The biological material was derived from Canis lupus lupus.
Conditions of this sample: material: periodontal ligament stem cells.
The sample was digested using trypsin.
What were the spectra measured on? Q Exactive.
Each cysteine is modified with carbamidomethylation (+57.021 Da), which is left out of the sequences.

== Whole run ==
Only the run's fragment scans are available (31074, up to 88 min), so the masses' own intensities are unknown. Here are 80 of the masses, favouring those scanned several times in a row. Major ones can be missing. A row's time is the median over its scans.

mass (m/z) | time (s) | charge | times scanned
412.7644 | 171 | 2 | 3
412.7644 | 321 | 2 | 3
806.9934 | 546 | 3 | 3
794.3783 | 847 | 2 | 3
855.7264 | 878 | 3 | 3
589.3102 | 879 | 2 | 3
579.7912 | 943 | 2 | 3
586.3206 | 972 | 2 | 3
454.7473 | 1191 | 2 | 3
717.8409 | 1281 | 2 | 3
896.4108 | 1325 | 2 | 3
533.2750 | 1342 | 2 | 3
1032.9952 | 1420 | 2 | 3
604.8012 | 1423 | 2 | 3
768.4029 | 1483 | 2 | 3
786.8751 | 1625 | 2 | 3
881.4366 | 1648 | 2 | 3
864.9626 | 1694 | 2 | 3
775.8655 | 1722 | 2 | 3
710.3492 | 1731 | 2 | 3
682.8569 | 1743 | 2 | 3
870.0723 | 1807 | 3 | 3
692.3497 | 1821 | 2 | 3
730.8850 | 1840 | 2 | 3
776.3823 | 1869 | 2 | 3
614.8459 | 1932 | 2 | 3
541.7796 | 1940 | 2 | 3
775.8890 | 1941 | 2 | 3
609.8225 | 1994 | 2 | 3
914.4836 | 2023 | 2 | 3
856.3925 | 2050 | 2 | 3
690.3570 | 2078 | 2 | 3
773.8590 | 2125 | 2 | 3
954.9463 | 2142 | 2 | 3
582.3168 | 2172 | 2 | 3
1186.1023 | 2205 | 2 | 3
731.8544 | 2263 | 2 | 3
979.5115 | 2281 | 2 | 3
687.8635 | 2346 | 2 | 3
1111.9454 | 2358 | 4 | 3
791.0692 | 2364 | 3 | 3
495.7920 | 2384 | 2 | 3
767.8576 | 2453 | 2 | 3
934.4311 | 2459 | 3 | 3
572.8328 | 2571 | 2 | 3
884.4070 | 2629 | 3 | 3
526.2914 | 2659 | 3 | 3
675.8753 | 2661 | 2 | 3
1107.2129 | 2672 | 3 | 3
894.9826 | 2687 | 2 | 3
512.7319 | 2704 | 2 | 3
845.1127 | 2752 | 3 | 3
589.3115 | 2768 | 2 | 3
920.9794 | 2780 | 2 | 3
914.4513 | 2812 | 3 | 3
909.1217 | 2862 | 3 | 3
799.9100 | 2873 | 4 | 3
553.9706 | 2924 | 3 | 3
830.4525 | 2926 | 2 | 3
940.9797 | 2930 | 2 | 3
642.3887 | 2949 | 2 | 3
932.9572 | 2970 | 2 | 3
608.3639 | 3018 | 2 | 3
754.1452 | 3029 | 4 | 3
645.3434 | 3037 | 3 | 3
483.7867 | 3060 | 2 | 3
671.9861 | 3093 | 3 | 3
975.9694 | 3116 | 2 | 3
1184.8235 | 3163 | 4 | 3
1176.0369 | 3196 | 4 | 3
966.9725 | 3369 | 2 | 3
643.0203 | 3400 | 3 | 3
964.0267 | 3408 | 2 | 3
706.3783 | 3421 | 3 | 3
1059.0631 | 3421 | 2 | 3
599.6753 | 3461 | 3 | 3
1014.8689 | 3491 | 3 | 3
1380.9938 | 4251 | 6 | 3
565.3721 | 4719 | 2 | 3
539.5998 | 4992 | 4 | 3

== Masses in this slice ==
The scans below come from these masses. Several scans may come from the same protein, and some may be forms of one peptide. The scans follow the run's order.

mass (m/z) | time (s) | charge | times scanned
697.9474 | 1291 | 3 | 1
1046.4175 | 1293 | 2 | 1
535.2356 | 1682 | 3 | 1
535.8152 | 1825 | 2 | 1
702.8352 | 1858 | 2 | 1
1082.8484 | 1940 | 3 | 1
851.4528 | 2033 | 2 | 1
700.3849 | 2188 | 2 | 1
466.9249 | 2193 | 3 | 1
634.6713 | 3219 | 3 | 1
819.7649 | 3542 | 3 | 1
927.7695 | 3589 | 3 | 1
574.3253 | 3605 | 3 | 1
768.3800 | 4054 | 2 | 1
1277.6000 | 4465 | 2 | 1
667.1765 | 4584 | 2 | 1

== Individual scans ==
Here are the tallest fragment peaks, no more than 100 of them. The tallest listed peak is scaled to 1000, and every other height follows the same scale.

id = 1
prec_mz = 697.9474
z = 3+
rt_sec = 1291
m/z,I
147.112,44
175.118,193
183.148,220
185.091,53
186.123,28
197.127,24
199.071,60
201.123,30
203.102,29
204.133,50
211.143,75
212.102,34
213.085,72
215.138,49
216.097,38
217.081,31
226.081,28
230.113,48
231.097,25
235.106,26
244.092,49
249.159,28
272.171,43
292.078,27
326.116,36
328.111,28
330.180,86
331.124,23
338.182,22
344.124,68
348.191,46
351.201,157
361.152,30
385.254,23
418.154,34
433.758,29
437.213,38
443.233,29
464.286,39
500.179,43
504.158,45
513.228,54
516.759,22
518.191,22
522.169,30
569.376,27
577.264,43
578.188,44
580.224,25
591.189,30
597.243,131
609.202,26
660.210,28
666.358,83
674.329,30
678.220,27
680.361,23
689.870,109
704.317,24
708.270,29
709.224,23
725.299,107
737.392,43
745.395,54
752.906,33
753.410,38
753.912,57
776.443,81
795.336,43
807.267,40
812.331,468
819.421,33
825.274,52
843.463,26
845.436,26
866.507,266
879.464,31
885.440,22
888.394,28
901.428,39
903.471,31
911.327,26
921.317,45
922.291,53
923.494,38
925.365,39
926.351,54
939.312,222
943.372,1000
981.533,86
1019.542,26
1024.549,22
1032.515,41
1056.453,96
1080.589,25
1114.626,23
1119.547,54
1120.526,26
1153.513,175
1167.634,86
Rank 1: ETMCSSENPIMSQCFDR
How sure: secure, 99%
From: Unconventional myosin-Ic (MYO1C, A0A8I3RXY6)
Marked peaks:
  175.118 y1
  183.148 internal PI-28
  199.071 internal SE-18
  203.102 a2
  211.143 internal PI
  212.102 internal NP
  213.085 b2-18
  216.097 internal SQ
  217.081 internal SE
  226.081 internal EN-18
  231.097 b2
  244.092 internal EN
  292.078 internal MC
  331.124 internal SEN
  344.124 b3-18
  418.154 internal SSEN
  437.213 y3
  504.158 b4-18
  522.169 b4
  577.264 y9^2+
  580.224 y4-17
  591.189 b5-18
  597.243 y4
  609.202 b5
  678.220 b6-18
  708.270 y5-17
  725.299 y5
  807.267 b7-18
  812.331 y6
  825.274 b7
  921.317 b8-18
  922.291 b8-17
  925.365 y7-18
  926.351 y7-17
  939.312 b8
  943.372 y7
  1056.453 y8
  1153.513 y9

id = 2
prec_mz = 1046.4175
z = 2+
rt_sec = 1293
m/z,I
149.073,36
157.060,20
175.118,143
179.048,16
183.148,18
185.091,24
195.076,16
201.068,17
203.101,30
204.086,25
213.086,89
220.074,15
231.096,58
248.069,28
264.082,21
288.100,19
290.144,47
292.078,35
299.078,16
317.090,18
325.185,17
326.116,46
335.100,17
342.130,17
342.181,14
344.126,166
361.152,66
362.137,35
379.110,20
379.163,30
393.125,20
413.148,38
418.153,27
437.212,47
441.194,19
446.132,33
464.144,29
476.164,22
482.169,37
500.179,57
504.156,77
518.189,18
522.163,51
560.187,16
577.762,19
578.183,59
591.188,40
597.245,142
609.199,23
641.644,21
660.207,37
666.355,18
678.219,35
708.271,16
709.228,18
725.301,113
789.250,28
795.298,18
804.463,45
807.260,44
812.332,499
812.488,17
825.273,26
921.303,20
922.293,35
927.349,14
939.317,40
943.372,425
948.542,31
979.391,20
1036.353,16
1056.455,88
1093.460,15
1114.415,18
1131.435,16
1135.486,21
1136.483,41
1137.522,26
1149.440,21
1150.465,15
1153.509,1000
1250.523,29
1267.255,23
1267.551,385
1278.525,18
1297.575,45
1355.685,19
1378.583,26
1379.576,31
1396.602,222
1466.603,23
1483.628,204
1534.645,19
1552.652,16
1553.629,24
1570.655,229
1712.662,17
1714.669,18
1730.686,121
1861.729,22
The same neutral mass as scan 1, at another charge and at about the same time. Shared peaks include scan 1's y1, y3, y4, y5, y6, y7, y8 and y9.
Rank 1: ETMCSSENPIMSQCFDR
How sure: secure, 99%
From: Unconventional myosin-Ic (MYO1C, A0A8I3RXY6)
Marked peaks:
  175.118 y1
  203.101 a2
  213.086 b2-18
  220.074 internal CS-28
  231.096 b2
  248.069 internal CS
  264.082 internal MC-28
  290.144 y2
  292.078 internal MC
  317.090 internal CSS-18
  325.185 internal NPI
  335.100 internal CSS
  342.181 internal PIM
  344.126 b3-18
  362.137 b3
  379.110 internal MCS
  393.125 internal TMC
  418.153 internal SSEN
  437.212 y3
  464.144 internal CSSE
  504.156 b4-18
  522.163 b4
  591.188 b5-18
  597.245 y4
  609.199 b5
  678.219 b6-18
  708.271 y5-17
  725.301 y5
  795.298 y6-17
  807.260 b7-18
  812.332 y6
  825.273 b7
  921.303 b8-18
  922.293 b8-17
  939.317 b8
  943.372 y7
  1056.455 y8
  1131.435 b10-18
  1136.483 y9-17
  1149.440 b10
  1153.509 y9
  1250.523 y10-17
  1267.551 y10
  1378.583 y11-18
  1379.576 y11-17
  1396.602 y11
  1466.603 y12-17
  1483.628 y12
  1552.652 y13-18
  1553.629 y13-17
  1570.655 y13
  1712.662 y14-18
  1730.686 y14
  1861.729 y15

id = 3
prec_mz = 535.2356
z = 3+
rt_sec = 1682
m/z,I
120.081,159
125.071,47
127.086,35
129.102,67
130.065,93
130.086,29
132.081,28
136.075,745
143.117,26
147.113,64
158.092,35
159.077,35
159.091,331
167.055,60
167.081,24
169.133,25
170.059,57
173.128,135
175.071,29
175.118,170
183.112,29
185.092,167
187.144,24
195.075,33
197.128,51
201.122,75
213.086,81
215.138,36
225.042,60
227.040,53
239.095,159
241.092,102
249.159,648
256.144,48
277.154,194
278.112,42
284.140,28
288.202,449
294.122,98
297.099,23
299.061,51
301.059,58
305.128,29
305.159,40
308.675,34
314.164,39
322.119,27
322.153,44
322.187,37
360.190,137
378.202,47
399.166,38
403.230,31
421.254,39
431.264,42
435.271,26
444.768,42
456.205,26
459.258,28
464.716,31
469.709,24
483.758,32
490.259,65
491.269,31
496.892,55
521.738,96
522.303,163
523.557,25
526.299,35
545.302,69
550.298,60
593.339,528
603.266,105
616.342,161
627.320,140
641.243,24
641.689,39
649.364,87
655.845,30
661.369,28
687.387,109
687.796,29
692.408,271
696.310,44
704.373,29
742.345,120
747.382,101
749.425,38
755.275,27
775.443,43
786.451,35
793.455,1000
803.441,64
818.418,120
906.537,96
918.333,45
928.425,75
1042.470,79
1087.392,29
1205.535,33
Rank 1: DPWYNWDHSDLR
How sure: secure, 99%
From: NADH dehydrogenase [ubiquinone] 1 beta subcomplex subunit 8, mitochondrial (NDUFB8, A0A8I3NUH5)
Marked peaks:
  136.075 imm(Y)
  158.092 y1-17
  159.091 imm(W)
  175.118 y1
  185.092 a2
  195.075 b2-18
  213.086 b2
  288.202 y2
  305.159 y5-18^2+
  314.164 y5^2+
  399.166 b3
  403.230 y3
  456.205 y7-17^2+
  464.716 y7^2+
  490.259 y4
  496.892 y11^3+
  521.738 y8^2+
  603.266 y9^2+
  627.320 y5
  687.796 y10-17^2+
  696.310 y10^2+
  742.345 y6
  928.425 y7
  1042.470 y8
  1205.535 y9

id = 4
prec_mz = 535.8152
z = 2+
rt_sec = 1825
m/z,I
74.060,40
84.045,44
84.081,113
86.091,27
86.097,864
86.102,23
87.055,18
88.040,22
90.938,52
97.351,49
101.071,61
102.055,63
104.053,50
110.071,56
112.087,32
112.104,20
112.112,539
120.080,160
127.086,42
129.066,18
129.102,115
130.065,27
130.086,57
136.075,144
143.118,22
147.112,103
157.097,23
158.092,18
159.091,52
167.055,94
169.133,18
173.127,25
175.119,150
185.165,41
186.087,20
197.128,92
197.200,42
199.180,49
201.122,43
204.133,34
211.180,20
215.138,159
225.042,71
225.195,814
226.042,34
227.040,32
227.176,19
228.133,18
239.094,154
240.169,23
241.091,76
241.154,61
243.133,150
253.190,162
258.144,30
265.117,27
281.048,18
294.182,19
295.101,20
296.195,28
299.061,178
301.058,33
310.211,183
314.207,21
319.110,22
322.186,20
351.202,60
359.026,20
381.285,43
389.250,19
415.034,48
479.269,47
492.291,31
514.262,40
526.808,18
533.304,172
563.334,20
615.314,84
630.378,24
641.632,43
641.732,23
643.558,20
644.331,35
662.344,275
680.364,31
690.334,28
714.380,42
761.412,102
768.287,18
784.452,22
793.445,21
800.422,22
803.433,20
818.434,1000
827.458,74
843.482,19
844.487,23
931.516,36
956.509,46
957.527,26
Rank 1: (+26.02)-LLGVEGSTLR
How sure: favoured, 75%
From: Unconventional myosin-Ic (MYO1C, A0A8I3RXY6), if the peptide is right
Marked peaks:
  74.060 imm(T)
  84.045 imm(E-18)
  86.097 imm(L/I)
  102.055 imm(E)
  112.087 imm(R-17)
  112.112 a1
  129.102 internal GV-28
  157.097 internal GV
  158.092 y1-17
  175.119 y1
  197.128 internal TL-18
  215.138 internal TL
  225.195 a2
  253.190 b2
  310.211 b3
  389.250 y3
  526.808 parent-18^2+
  533.304 y5
  644.331 y6-18
  662.344 y6
  761.412 y7
  800.422 y8-18
  818.434 y8
  931.516 y9

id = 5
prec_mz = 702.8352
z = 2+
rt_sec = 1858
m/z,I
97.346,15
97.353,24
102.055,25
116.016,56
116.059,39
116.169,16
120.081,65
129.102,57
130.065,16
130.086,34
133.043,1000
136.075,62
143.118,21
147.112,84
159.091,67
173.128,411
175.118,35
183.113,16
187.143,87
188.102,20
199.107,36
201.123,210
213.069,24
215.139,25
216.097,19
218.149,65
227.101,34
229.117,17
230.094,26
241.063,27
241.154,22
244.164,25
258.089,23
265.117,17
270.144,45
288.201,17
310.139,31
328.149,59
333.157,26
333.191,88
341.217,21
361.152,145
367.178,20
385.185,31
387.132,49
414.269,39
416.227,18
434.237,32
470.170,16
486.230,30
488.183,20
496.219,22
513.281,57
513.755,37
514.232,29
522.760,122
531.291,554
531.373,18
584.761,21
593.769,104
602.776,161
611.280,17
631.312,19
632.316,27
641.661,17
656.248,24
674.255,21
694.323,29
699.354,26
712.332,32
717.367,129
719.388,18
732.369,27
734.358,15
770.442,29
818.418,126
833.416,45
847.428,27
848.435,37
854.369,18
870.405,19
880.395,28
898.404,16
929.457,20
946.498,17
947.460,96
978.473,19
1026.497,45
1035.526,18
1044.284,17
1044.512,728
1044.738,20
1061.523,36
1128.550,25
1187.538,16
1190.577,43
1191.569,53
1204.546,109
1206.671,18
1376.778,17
Rank 1: SLCPETWPTWK
How sure: secure, 99%
From: Unconventional myosin-Ic (MYO1C, A0A8I3RXY6)
Marked peaks:
  102.055 imm(E)
  129.102 y1-18
  130.086 y1-17
  133.043 imm(C(cam))
  147.112 y1
  159.091 imm(W)
  173.128 a2
  183.113 b2-18
  199.107 internal PT
  201.123 b2
  227.101 internal PE
  230.094 internal CP-28
  258.089 internal CP
  310.139 internal PET-18
  328.149 internal PET
  333.157 a3
  333.191 y2
  361.152 b3
  367.178 internal TWP-18
  385.185 internal TWP
  387.132 internal CPE
  416.227 y3-18
  434.237 y3
  486.230 internal TWPT
  488.183 internal CPET
  513.281 y4-18
  513.755 y8-18^2+
  514.232 internal PETW
  522.760 y8^2+
  531.291 y4
  593.769 y9-18^2+
  602.776 y9^2+
  611.280 internal PETWP
  694.323 parent-17^2+
  699.354 y5-18
  712.332 internal PETWPT
  717.367 y5
  818.418 y6
  929.457 y7-18
  947.460 y7
  1026.497 y8-18
  1044.512 y8
  1204.546 y9

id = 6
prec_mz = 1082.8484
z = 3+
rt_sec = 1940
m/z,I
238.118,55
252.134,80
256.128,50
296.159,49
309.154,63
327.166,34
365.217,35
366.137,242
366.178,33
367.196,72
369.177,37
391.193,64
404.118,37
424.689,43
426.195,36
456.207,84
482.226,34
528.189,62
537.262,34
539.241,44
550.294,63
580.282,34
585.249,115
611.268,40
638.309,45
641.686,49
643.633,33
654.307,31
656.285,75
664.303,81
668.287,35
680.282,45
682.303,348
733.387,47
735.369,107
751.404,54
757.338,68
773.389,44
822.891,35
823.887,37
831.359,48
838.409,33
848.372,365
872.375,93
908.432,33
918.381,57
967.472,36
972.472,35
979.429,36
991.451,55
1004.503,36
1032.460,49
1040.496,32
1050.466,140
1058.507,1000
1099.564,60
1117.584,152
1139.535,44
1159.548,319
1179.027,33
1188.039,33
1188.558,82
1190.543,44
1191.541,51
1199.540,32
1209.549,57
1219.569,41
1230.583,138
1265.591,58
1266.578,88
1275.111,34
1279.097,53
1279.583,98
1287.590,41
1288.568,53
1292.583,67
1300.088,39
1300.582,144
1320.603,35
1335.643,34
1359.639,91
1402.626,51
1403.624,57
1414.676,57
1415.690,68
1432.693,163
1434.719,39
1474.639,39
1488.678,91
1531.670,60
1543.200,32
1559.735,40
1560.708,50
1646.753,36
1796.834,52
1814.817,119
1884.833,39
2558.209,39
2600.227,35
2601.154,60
Rank 1: DAEPPTAPAEAPATLPASAEEATPLPASSDSER
How sure: probable, 90%
From: Scavenger receptor class F member 2 (SCARF2, A0A8P0NS99)
Marked peaks:
  238.118 internal PAS-18
  256.128 internal PAS
  296.159 internal PPT
  327.166 internal PASA
  367.196 internal PPTA
  369.177 internal APAE
  391.193 y3
  424.689 y8^2+
  456.207 internal PASAE
  537.262 internal PAEAPA
  580.282 y11^2+
  585.249 internal PASAEE
  611.268 b6
  654.307 a7
  664.303 b7-18
  680.282 y6
  682.303 b7
  823.887 y16^2+
  831.359 y8-17
  848.372 y8
  979.429 b10
  1032.460 b11-18
  1040.496 y10-18
  1050.466 b11
  1058.507 y10
  1159.548 y11
  1190.543 y24-17^2+
  1230.583 y12
  1359.639 y13
  1414.676 b15-18
  1415.690 b15-18 iso1
  1432.693 b15
  1488.678 y14
  1559.735 y15
  1646.753 y16
  1796.834 y18-18
  1814.817 y18

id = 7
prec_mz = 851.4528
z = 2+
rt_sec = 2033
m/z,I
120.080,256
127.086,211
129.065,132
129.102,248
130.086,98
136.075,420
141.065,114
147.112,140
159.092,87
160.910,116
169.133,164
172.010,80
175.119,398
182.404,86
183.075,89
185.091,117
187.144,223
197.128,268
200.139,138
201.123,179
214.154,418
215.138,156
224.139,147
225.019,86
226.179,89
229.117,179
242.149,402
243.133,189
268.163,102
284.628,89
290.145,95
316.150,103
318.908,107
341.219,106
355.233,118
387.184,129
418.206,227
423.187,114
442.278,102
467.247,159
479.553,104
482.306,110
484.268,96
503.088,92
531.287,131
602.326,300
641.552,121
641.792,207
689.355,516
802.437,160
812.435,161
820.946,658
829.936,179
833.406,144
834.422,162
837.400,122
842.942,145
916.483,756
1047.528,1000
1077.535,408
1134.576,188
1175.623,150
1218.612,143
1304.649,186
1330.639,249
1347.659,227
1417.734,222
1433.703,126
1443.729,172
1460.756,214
Rank 1: QLIEK(+43.01)MNLSAIQDR
How sure: probable, 90%
From: ADP-ribosylation factor-like protein 8B (ARL8B, A0A8C0MTI6)
Marked peaks:
  175.119 y1
  201.123 internal LS
  214.154 a2
  215.138 internal IE-28
  224.139 b2-18
  242.149 b2
  243.133 internal IE
  290.145 y2
  355.233 b3
  418.206 y3
  467.247 b4-17
  484.268 b4
  531.287 y4
  602.326 y5
  689.355 y6
  802.437 y7
  842.942 parent-17^2+
  916.483 y8
  1047.528 y9
  1218.612 y10
  1330.639 y11-17
  1347.659 y11
  1443.729 y12-17
  1460.756 y12

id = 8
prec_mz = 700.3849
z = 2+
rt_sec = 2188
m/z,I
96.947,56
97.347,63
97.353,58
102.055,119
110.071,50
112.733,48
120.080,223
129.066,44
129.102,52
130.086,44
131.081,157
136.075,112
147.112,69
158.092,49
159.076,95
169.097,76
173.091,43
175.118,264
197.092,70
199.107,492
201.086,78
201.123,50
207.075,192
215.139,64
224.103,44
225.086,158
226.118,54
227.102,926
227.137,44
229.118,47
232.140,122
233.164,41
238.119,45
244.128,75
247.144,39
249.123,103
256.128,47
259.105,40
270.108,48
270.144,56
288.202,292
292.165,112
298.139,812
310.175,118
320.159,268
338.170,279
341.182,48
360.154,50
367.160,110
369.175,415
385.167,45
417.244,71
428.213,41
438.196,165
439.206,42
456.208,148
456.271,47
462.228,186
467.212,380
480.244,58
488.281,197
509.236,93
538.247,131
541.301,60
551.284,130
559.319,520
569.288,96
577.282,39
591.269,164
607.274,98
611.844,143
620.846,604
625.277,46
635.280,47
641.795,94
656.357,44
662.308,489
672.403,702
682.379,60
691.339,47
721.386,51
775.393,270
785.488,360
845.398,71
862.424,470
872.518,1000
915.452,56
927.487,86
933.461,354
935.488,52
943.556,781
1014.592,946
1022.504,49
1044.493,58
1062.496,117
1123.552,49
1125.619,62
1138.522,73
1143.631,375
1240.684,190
Rank 1: SAPEAASLLAAELR isolated at M+1
How sure: secure, 99%
From: Scavenger receptor class F member 2 (SCARF2, A0A8P0NS99)
Marked peaks:
  102.055 imm(E)
  131.081 a2
  158.092 y1-17
  159.076 b2
  169.097 internal AP
  173.091 internal EA-28
  175.118 y1
  199.107 internal PE-28
  201.086 internal EA
  201.123 internal SL
  227.102 internal PE
  238.119 b3-18
  256.128 b3
  288.202 y2
  298.139 internal APE
  367.160 b4-18
  369.175 internal APEA
  385.167 b4
  417.244 y3
  428.213 a5
  438.196 b5-18
  456.208 b5
  488.281 y4
  509.236 b6-18
  559.319 y5
  569.288 internal PEAASL
  611.844 y12-18^2+
  620.846 y12^2+
  672.403 y6
  785.488 y7
  872.518 y8
  943.556 y9
  1014.592 y10
  1125.619 y11-18
  1143.631 y11
  1240.684 y12

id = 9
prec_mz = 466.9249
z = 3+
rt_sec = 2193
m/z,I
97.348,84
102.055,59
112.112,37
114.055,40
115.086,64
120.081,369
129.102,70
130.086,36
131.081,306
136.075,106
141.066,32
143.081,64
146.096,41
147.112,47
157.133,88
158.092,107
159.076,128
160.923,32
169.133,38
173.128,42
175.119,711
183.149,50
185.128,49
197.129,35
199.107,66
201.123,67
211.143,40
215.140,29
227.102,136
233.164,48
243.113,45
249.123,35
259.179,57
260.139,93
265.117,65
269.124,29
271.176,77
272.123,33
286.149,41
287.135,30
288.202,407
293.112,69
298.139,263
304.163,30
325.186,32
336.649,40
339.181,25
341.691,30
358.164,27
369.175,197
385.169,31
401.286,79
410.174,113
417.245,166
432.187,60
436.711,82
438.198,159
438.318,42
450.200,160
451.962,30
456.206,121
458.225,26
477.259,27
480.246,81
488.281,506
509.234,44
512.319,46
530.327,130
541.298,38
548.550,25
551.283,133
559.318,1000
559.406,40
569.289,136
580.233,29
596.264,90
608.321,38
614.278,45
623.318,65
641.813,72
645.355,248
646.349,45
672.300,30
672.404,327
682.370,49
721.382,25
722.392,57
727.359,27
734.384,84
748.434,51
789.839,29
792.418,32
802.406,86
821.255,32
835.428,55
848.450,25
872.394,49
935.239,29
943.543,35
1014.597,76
Rank 1: SAPEAASLLAAELR
How sure: secure, 99%
From: Scavenger receptor class F member 2 (SCARF2, A0A8P0NS99)
Marked peaks:
  102.055 imm(E)
  115.086 internal AA-28
  131.081 a2
  141.066 b2-18
  143.081 internal AA
  157.133 internal LA-28
  158.092 y1-17
  159.076 b2
  173.128 internal SL-28
  175.119 y1
  185.128 internal LA
  199.107 internal PE-28
  201.123 internal SL
  227.102 internal PE
  271.176 y2-17
  272.123 internal EAA
  288.202 y2
  298.139 internal APE
  369.175 internal APEA
  385.169 b4
  417.245 y3
  438.198 b5-18
  456.206 b5
  488.281 y4
  509.234 b6-18
  559.318 y5
  569.289 internal PEAASL
  596.264 b7-18
  614.278 b7
  672.404 y6
  727.359 b8
  943.543 y9
  1014.597 y10

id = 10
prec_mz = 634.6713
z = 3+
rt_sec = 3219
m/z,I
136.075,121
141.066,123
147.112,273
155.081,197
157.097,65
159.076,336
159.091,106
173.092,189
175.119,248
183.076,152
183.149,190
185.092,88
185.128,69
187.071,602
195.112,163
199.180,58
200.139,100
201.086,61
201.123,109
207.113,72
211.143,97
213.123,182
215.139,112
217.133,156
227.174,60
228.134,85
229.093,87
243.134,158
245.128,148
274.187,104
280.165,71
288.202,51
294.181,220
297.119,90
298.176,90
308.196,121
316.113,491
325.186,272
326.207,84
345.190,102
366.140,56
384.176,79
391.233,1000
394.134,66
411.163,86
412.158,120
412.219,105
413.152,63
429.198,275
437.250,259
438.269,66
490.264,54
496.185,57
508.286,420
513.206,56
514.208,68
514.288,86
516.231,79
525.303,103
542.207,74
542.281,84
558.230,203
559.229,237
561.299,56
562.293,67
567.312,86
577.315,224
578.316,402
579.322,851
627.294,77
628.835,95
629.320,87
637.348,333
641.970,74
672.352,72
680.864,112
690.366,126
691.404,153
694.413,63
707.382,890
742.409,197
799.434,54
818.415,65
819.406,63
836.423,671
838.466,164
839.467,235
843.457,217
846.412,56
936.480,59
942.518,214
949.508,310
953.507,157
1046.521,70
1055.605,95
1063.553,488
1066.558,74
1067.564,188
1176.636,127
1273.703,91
Rank 1: GEELLSPLNLEQAAYVR
How sure: secure, 99%
From: Unconventional myosin-Ic (MYO1C, A0A8I3RXY6)
Marked peaks:
  136.075 imm(Y)
  157.097 internal SP-28
  159.076 a2
  175.119 y1
  183.149 internal PL-28
  185.092 internal SP
  187.071 b2
  199.180 internal LL-28
  200.139 internal LN-28
  201.123 internal LS
  211.143 internal PL
  215.139 internal EL-28
  227.174 internal LL
  228.134 internal LN
  243.134 internal EL
  274.187 y2
  280.165 internal LSP-18
  298.176 internal LSP
  316.113 b3
  325.186 internal PLN
  412.219 internal SPLN
  429.198 b4
  437.250 y3
  438.269 internal PLNL
  508.286 y4
  514.288 a5
  542.281 b5
  562.293 y5-17
  567.312 internal PLNLE
  579.322 y5
  628.835 y11-17^2+
  629.320 b6
  637.348 y11^2+
  672.352 y12-17^2+
  680.864 y12^2+
  707.382 y6
  818.415 y7-18
  819.406 y7-17
  836.423 y7
  949.508 y8
  1046.521 y9-17
  1063.553 y9
  1176.636 y10

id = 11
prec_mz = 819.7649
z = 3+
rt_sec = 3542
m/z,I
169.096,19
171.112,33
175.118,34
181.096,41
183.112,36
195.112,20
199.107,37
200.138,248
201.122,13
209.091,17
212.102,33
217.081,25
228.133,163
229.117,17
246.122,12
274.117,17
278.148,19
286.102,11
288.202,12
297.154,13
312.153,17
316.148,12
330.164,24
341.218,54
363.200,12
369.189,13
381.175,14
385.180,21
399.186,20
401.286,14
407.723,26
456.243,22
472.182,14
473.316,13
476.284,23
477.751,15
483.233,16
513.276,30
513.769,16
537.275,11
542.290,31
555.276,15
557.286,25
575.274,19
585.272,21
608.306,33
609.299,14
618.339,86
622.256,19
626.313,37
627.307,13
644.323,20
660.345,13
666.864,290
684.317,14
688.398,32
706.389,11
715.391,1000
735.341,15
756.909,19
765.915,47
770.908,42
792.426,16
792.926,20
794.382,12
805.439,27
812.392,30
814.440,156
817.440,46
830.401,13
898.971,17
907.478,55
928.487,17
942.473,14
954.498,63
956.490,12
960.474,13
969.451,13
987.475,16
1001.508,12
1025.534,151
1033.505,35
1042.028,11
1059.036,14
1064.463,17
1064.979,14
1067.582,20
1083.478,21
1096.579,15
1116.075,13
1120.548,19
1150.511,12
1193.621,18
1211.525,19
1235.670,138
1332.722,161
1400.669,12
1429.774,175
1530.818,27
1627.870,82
Rank 1: NILDTSWPTPPPALHEASELLR
How sure: secure, 99%
From: Unconventional myosin-Ic (MYO1C, A0A8I3RXY6)
Marked peaks:
  169.096 internal PA
  171.112 internal PT-28
  175.118 y1
  181.096 internal PT-18
  195.112 internal PP
  199.107 internal PT
  200.138 a2
  201.122 internal LD-28
  217.081 internal DT
  228.133 b2
  229.117 internal LD
  246.122 internal SW-28
  274.117 internal SW
  288.202 y2
  312.153 internal LDT-18
  330.164 internal LDT
  341.218 b3
  363.200 internal PPPA
  401.286 y3
  456.243 b4
  476.284 internal PPPAL
  477.751 y8^2+
  557.286 b5
  618.339 y11^2+
  626.313 b6-18
  644.323 b6
  666.864 y12^2+
  688.398 y6
  706.389 y13-18^2+
  715.391 y13^2+
  756.909 y14-18^2+
  765.915 y14^2+
  805.439 y15-18^2+
  812.392 b7-18
  814.440 y15^2+
  817.440 y7
  830.401 b7
  898.971 y16-17^2+
  907.478 y16^2+
  954.498 y8
  1059.036 y19^2+
  1067.582 y9
  1235.670 y11
  1332.722 y12
  1429.774 y13
  1530.818 y14
  1627.870 y15

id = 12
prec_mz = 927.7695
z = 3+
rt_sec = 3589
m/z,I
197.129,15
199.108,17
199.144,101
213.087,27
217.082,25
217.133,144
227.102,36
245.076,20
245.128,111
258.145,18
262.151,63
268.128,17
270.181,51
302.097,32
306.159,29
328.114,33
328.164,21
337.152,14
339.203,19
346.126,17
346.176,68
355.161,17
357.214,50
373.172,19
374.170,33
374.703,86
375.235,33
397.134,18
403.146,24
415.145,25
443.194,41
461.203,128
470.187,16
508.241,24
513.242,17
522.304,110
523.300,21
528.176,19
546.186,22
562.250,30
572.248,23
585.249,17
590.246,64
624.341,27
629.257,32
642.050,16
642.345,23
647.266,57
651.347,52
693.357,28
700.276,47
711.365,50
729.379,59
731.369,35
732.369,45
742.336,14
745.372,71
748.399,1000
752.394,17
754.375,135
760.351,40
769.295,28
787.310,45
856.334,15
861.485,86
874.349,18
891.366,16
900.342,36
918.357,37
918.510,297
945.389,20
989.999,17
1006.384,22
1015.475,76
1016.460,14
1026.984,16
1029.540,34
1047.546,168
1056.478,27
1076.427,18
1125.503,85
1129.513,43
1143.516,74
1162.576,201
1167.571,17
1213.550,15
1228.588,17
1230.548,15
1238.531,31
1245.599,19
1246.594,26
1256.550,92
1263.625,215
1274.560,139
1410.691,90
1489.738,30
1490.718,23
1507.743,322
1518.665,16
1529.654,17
Rank 1: unassigned

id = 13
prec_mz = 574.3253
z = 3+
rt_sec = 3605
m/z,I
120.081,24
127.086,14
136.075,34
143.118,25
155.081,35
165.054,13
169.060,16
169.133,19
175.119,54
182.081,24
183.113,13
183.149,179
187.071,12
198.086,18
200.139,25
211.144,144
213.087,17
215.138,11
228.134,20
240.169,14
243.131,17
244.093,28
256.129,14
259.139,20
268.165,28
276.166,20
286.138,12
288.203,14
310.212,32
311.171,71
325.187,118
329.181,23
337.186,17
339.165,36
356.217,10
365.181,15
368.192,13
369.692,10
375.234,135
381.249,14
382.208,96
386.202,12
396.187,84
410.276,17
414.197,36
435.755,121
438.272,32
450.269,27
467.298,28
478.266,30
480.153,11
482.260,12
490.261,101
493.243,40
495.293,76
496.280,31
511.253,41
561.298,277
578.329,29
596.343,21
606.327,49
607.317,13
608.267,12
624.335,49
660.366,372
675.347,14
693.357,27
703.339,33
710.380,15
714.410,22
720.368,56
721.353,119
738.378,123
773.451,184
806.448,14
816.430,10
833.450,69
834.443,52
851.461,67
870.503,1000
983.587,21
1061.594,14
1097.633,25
Rank 1: EGGLGPLNIPLVADVTR
How sure: secure, 99%
From: Peroxiredoxin-2 (PRDX2, A0A8C0TLA1)
Marked peaks:
  127.086 internal GP-28
  155.081 internal GP
  169.060 b2-18
  175.119 y1
  183.149 internal PL-28
  187.071 b2
  200.139 internal LN-28
  211.144 internal PL
  228.134 internal LN
  244.093 b3
  259.139 y2-17
  268.165 internal LGP
  276.166 y2
  286.138 internal VAD
  310.212 internal PLV
  325.187 internal PLN
  339.165 b4-18
  375.234 y3
  381.249 internal LGPL
  382.208 internal GPLN
  386.202 a5
  396.187 b5-18
  414.197 b5
  435.755 y8^2+
  438.272 internal PLNI
  490.261 y4
  493.243 b6-18
  496.280 internal PLVAD
  511.253 b6
  561.298 y5
  596.343 a7
  606.327 b7-18
  624.335 b7
  660.366 y6
  710.380 a8
  720.368 b8-18
  721.353 b8-17
  738.378 b8
  773.451 y7
  833.450 b9-18
  851.461 b9
  870.503 y8
  983.587 y9
  1061.594 b11
  1097.633 y10

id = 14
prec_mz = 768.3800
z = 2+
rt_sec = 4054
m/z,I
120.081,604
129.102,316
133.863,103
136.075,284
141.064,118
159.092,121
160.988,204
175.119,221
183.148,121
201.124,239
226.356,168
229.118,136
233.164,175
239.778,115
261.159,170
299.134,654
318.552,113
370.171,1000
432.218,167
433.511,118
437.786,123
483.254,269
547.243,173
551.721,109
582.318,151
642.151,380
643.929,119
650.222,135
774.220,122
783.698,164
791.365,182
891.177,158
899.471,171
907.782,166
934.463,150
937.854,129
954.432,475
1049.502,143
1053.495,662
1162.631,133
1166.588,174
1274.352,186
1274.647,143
Rank 1: (+27.99)-GVNAIVYMIDAADR
How sure: probable, 90%
From: ADP-ribosylation factor-like protein 8B (ARL8B, A0A8C0MTI6)
Marked peaks:
  136.075 imm(Y)
  175.119 y1
  201.124 internal ID-28
  229.118 internal ID
  299.134 b3
  370.171 b4
  432.218 y4
  483.254 b5
  547.243 y5
  582.318 b6
  791.365 y7
  954.432 y8
  1053.495 y9
  1166.588 y10

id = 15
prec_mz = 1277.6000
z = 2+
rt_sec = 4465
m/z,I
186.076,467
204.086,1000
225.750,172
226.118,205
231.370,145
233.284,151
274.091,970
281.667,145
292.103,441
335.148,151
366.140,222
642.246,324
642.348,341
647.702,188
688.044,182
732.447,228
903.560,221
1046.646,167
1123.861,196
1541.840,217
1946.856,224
Rank 1: no reliable match

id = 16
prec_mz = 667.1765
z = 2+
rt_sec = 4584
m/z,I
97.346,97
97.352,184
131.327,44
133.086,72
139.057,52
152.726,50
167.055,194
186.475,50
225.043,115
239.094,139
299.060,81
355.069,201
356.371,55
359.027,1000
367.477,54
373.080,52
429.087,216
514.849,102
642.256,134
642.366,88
Rank 1: unassigned

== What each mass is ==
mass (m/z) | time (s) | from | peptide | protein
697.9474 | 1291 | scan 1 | ETMCSSENPIMSQCFDR | MYO1C
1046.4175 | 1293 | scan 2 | ETMCSSENPIMSQCFDR | MYO1C
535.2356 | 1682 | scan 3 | DPWYNWDHSDLR | NDUFB8
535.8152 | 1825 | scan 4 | (+26.02)-LLGVEGSTLR (uncertain) | MYO1C, if the peptide is right
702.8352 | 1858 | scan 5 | SLCPETWPTWK | MYO1C
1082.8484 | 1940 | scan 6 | DAEPPTAPAEAPATLPASAEEATPLPASSDSER | SCARF2
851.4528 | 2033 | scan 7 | QLIEK(+43.01)MNLSAIQDR | ARL8B
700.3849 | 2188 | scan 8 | SAPEAASLLAAELR isolated at M+1 | SCARF2
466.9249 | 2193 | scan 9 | SAPEAASLLAAELR | SCARF2
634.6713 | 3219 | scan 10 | GEELLSPLNLEQAAYVR | MYO1C
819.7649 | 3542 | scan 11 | NILDTSWPTPPPALHEASELLR | MYO1C
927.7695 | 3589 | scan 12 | unknown | -
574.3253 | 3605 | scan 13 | EGGLGPLNIPLVADVTR | PRDX2
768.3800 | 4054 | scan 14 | (+27.99)-GVNAIVYMIDAADR | ARL8B
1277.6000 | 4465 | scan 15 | unknown | -
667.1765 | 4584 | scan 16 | unknown | -

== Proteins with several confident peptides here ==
- Scans 1, 2, 5, 10 and 11: 4 peptides of Unconventional myosin-Ic (MYO1C, A0A8I3RXY6). These scans cover residues 343-359, 614-630, 719-729 and 869-890 of its 1105 residues. Scan 4 may belong here too.
- Scans 6, 8 and 9: 2 peptides of Scavenger receptor class F member 2 (SCARF2, A0A8P0NS99). These scans cover residues 616-648 and 800-813 of its 904 residues.
- Scans 7 and 14: 2 peptides of ADP-ribosylation factor-like protein 8B (ARL8B, A0A8C0MTI6). These scans cover residues 88-101 and 142-155 of its 186 residues.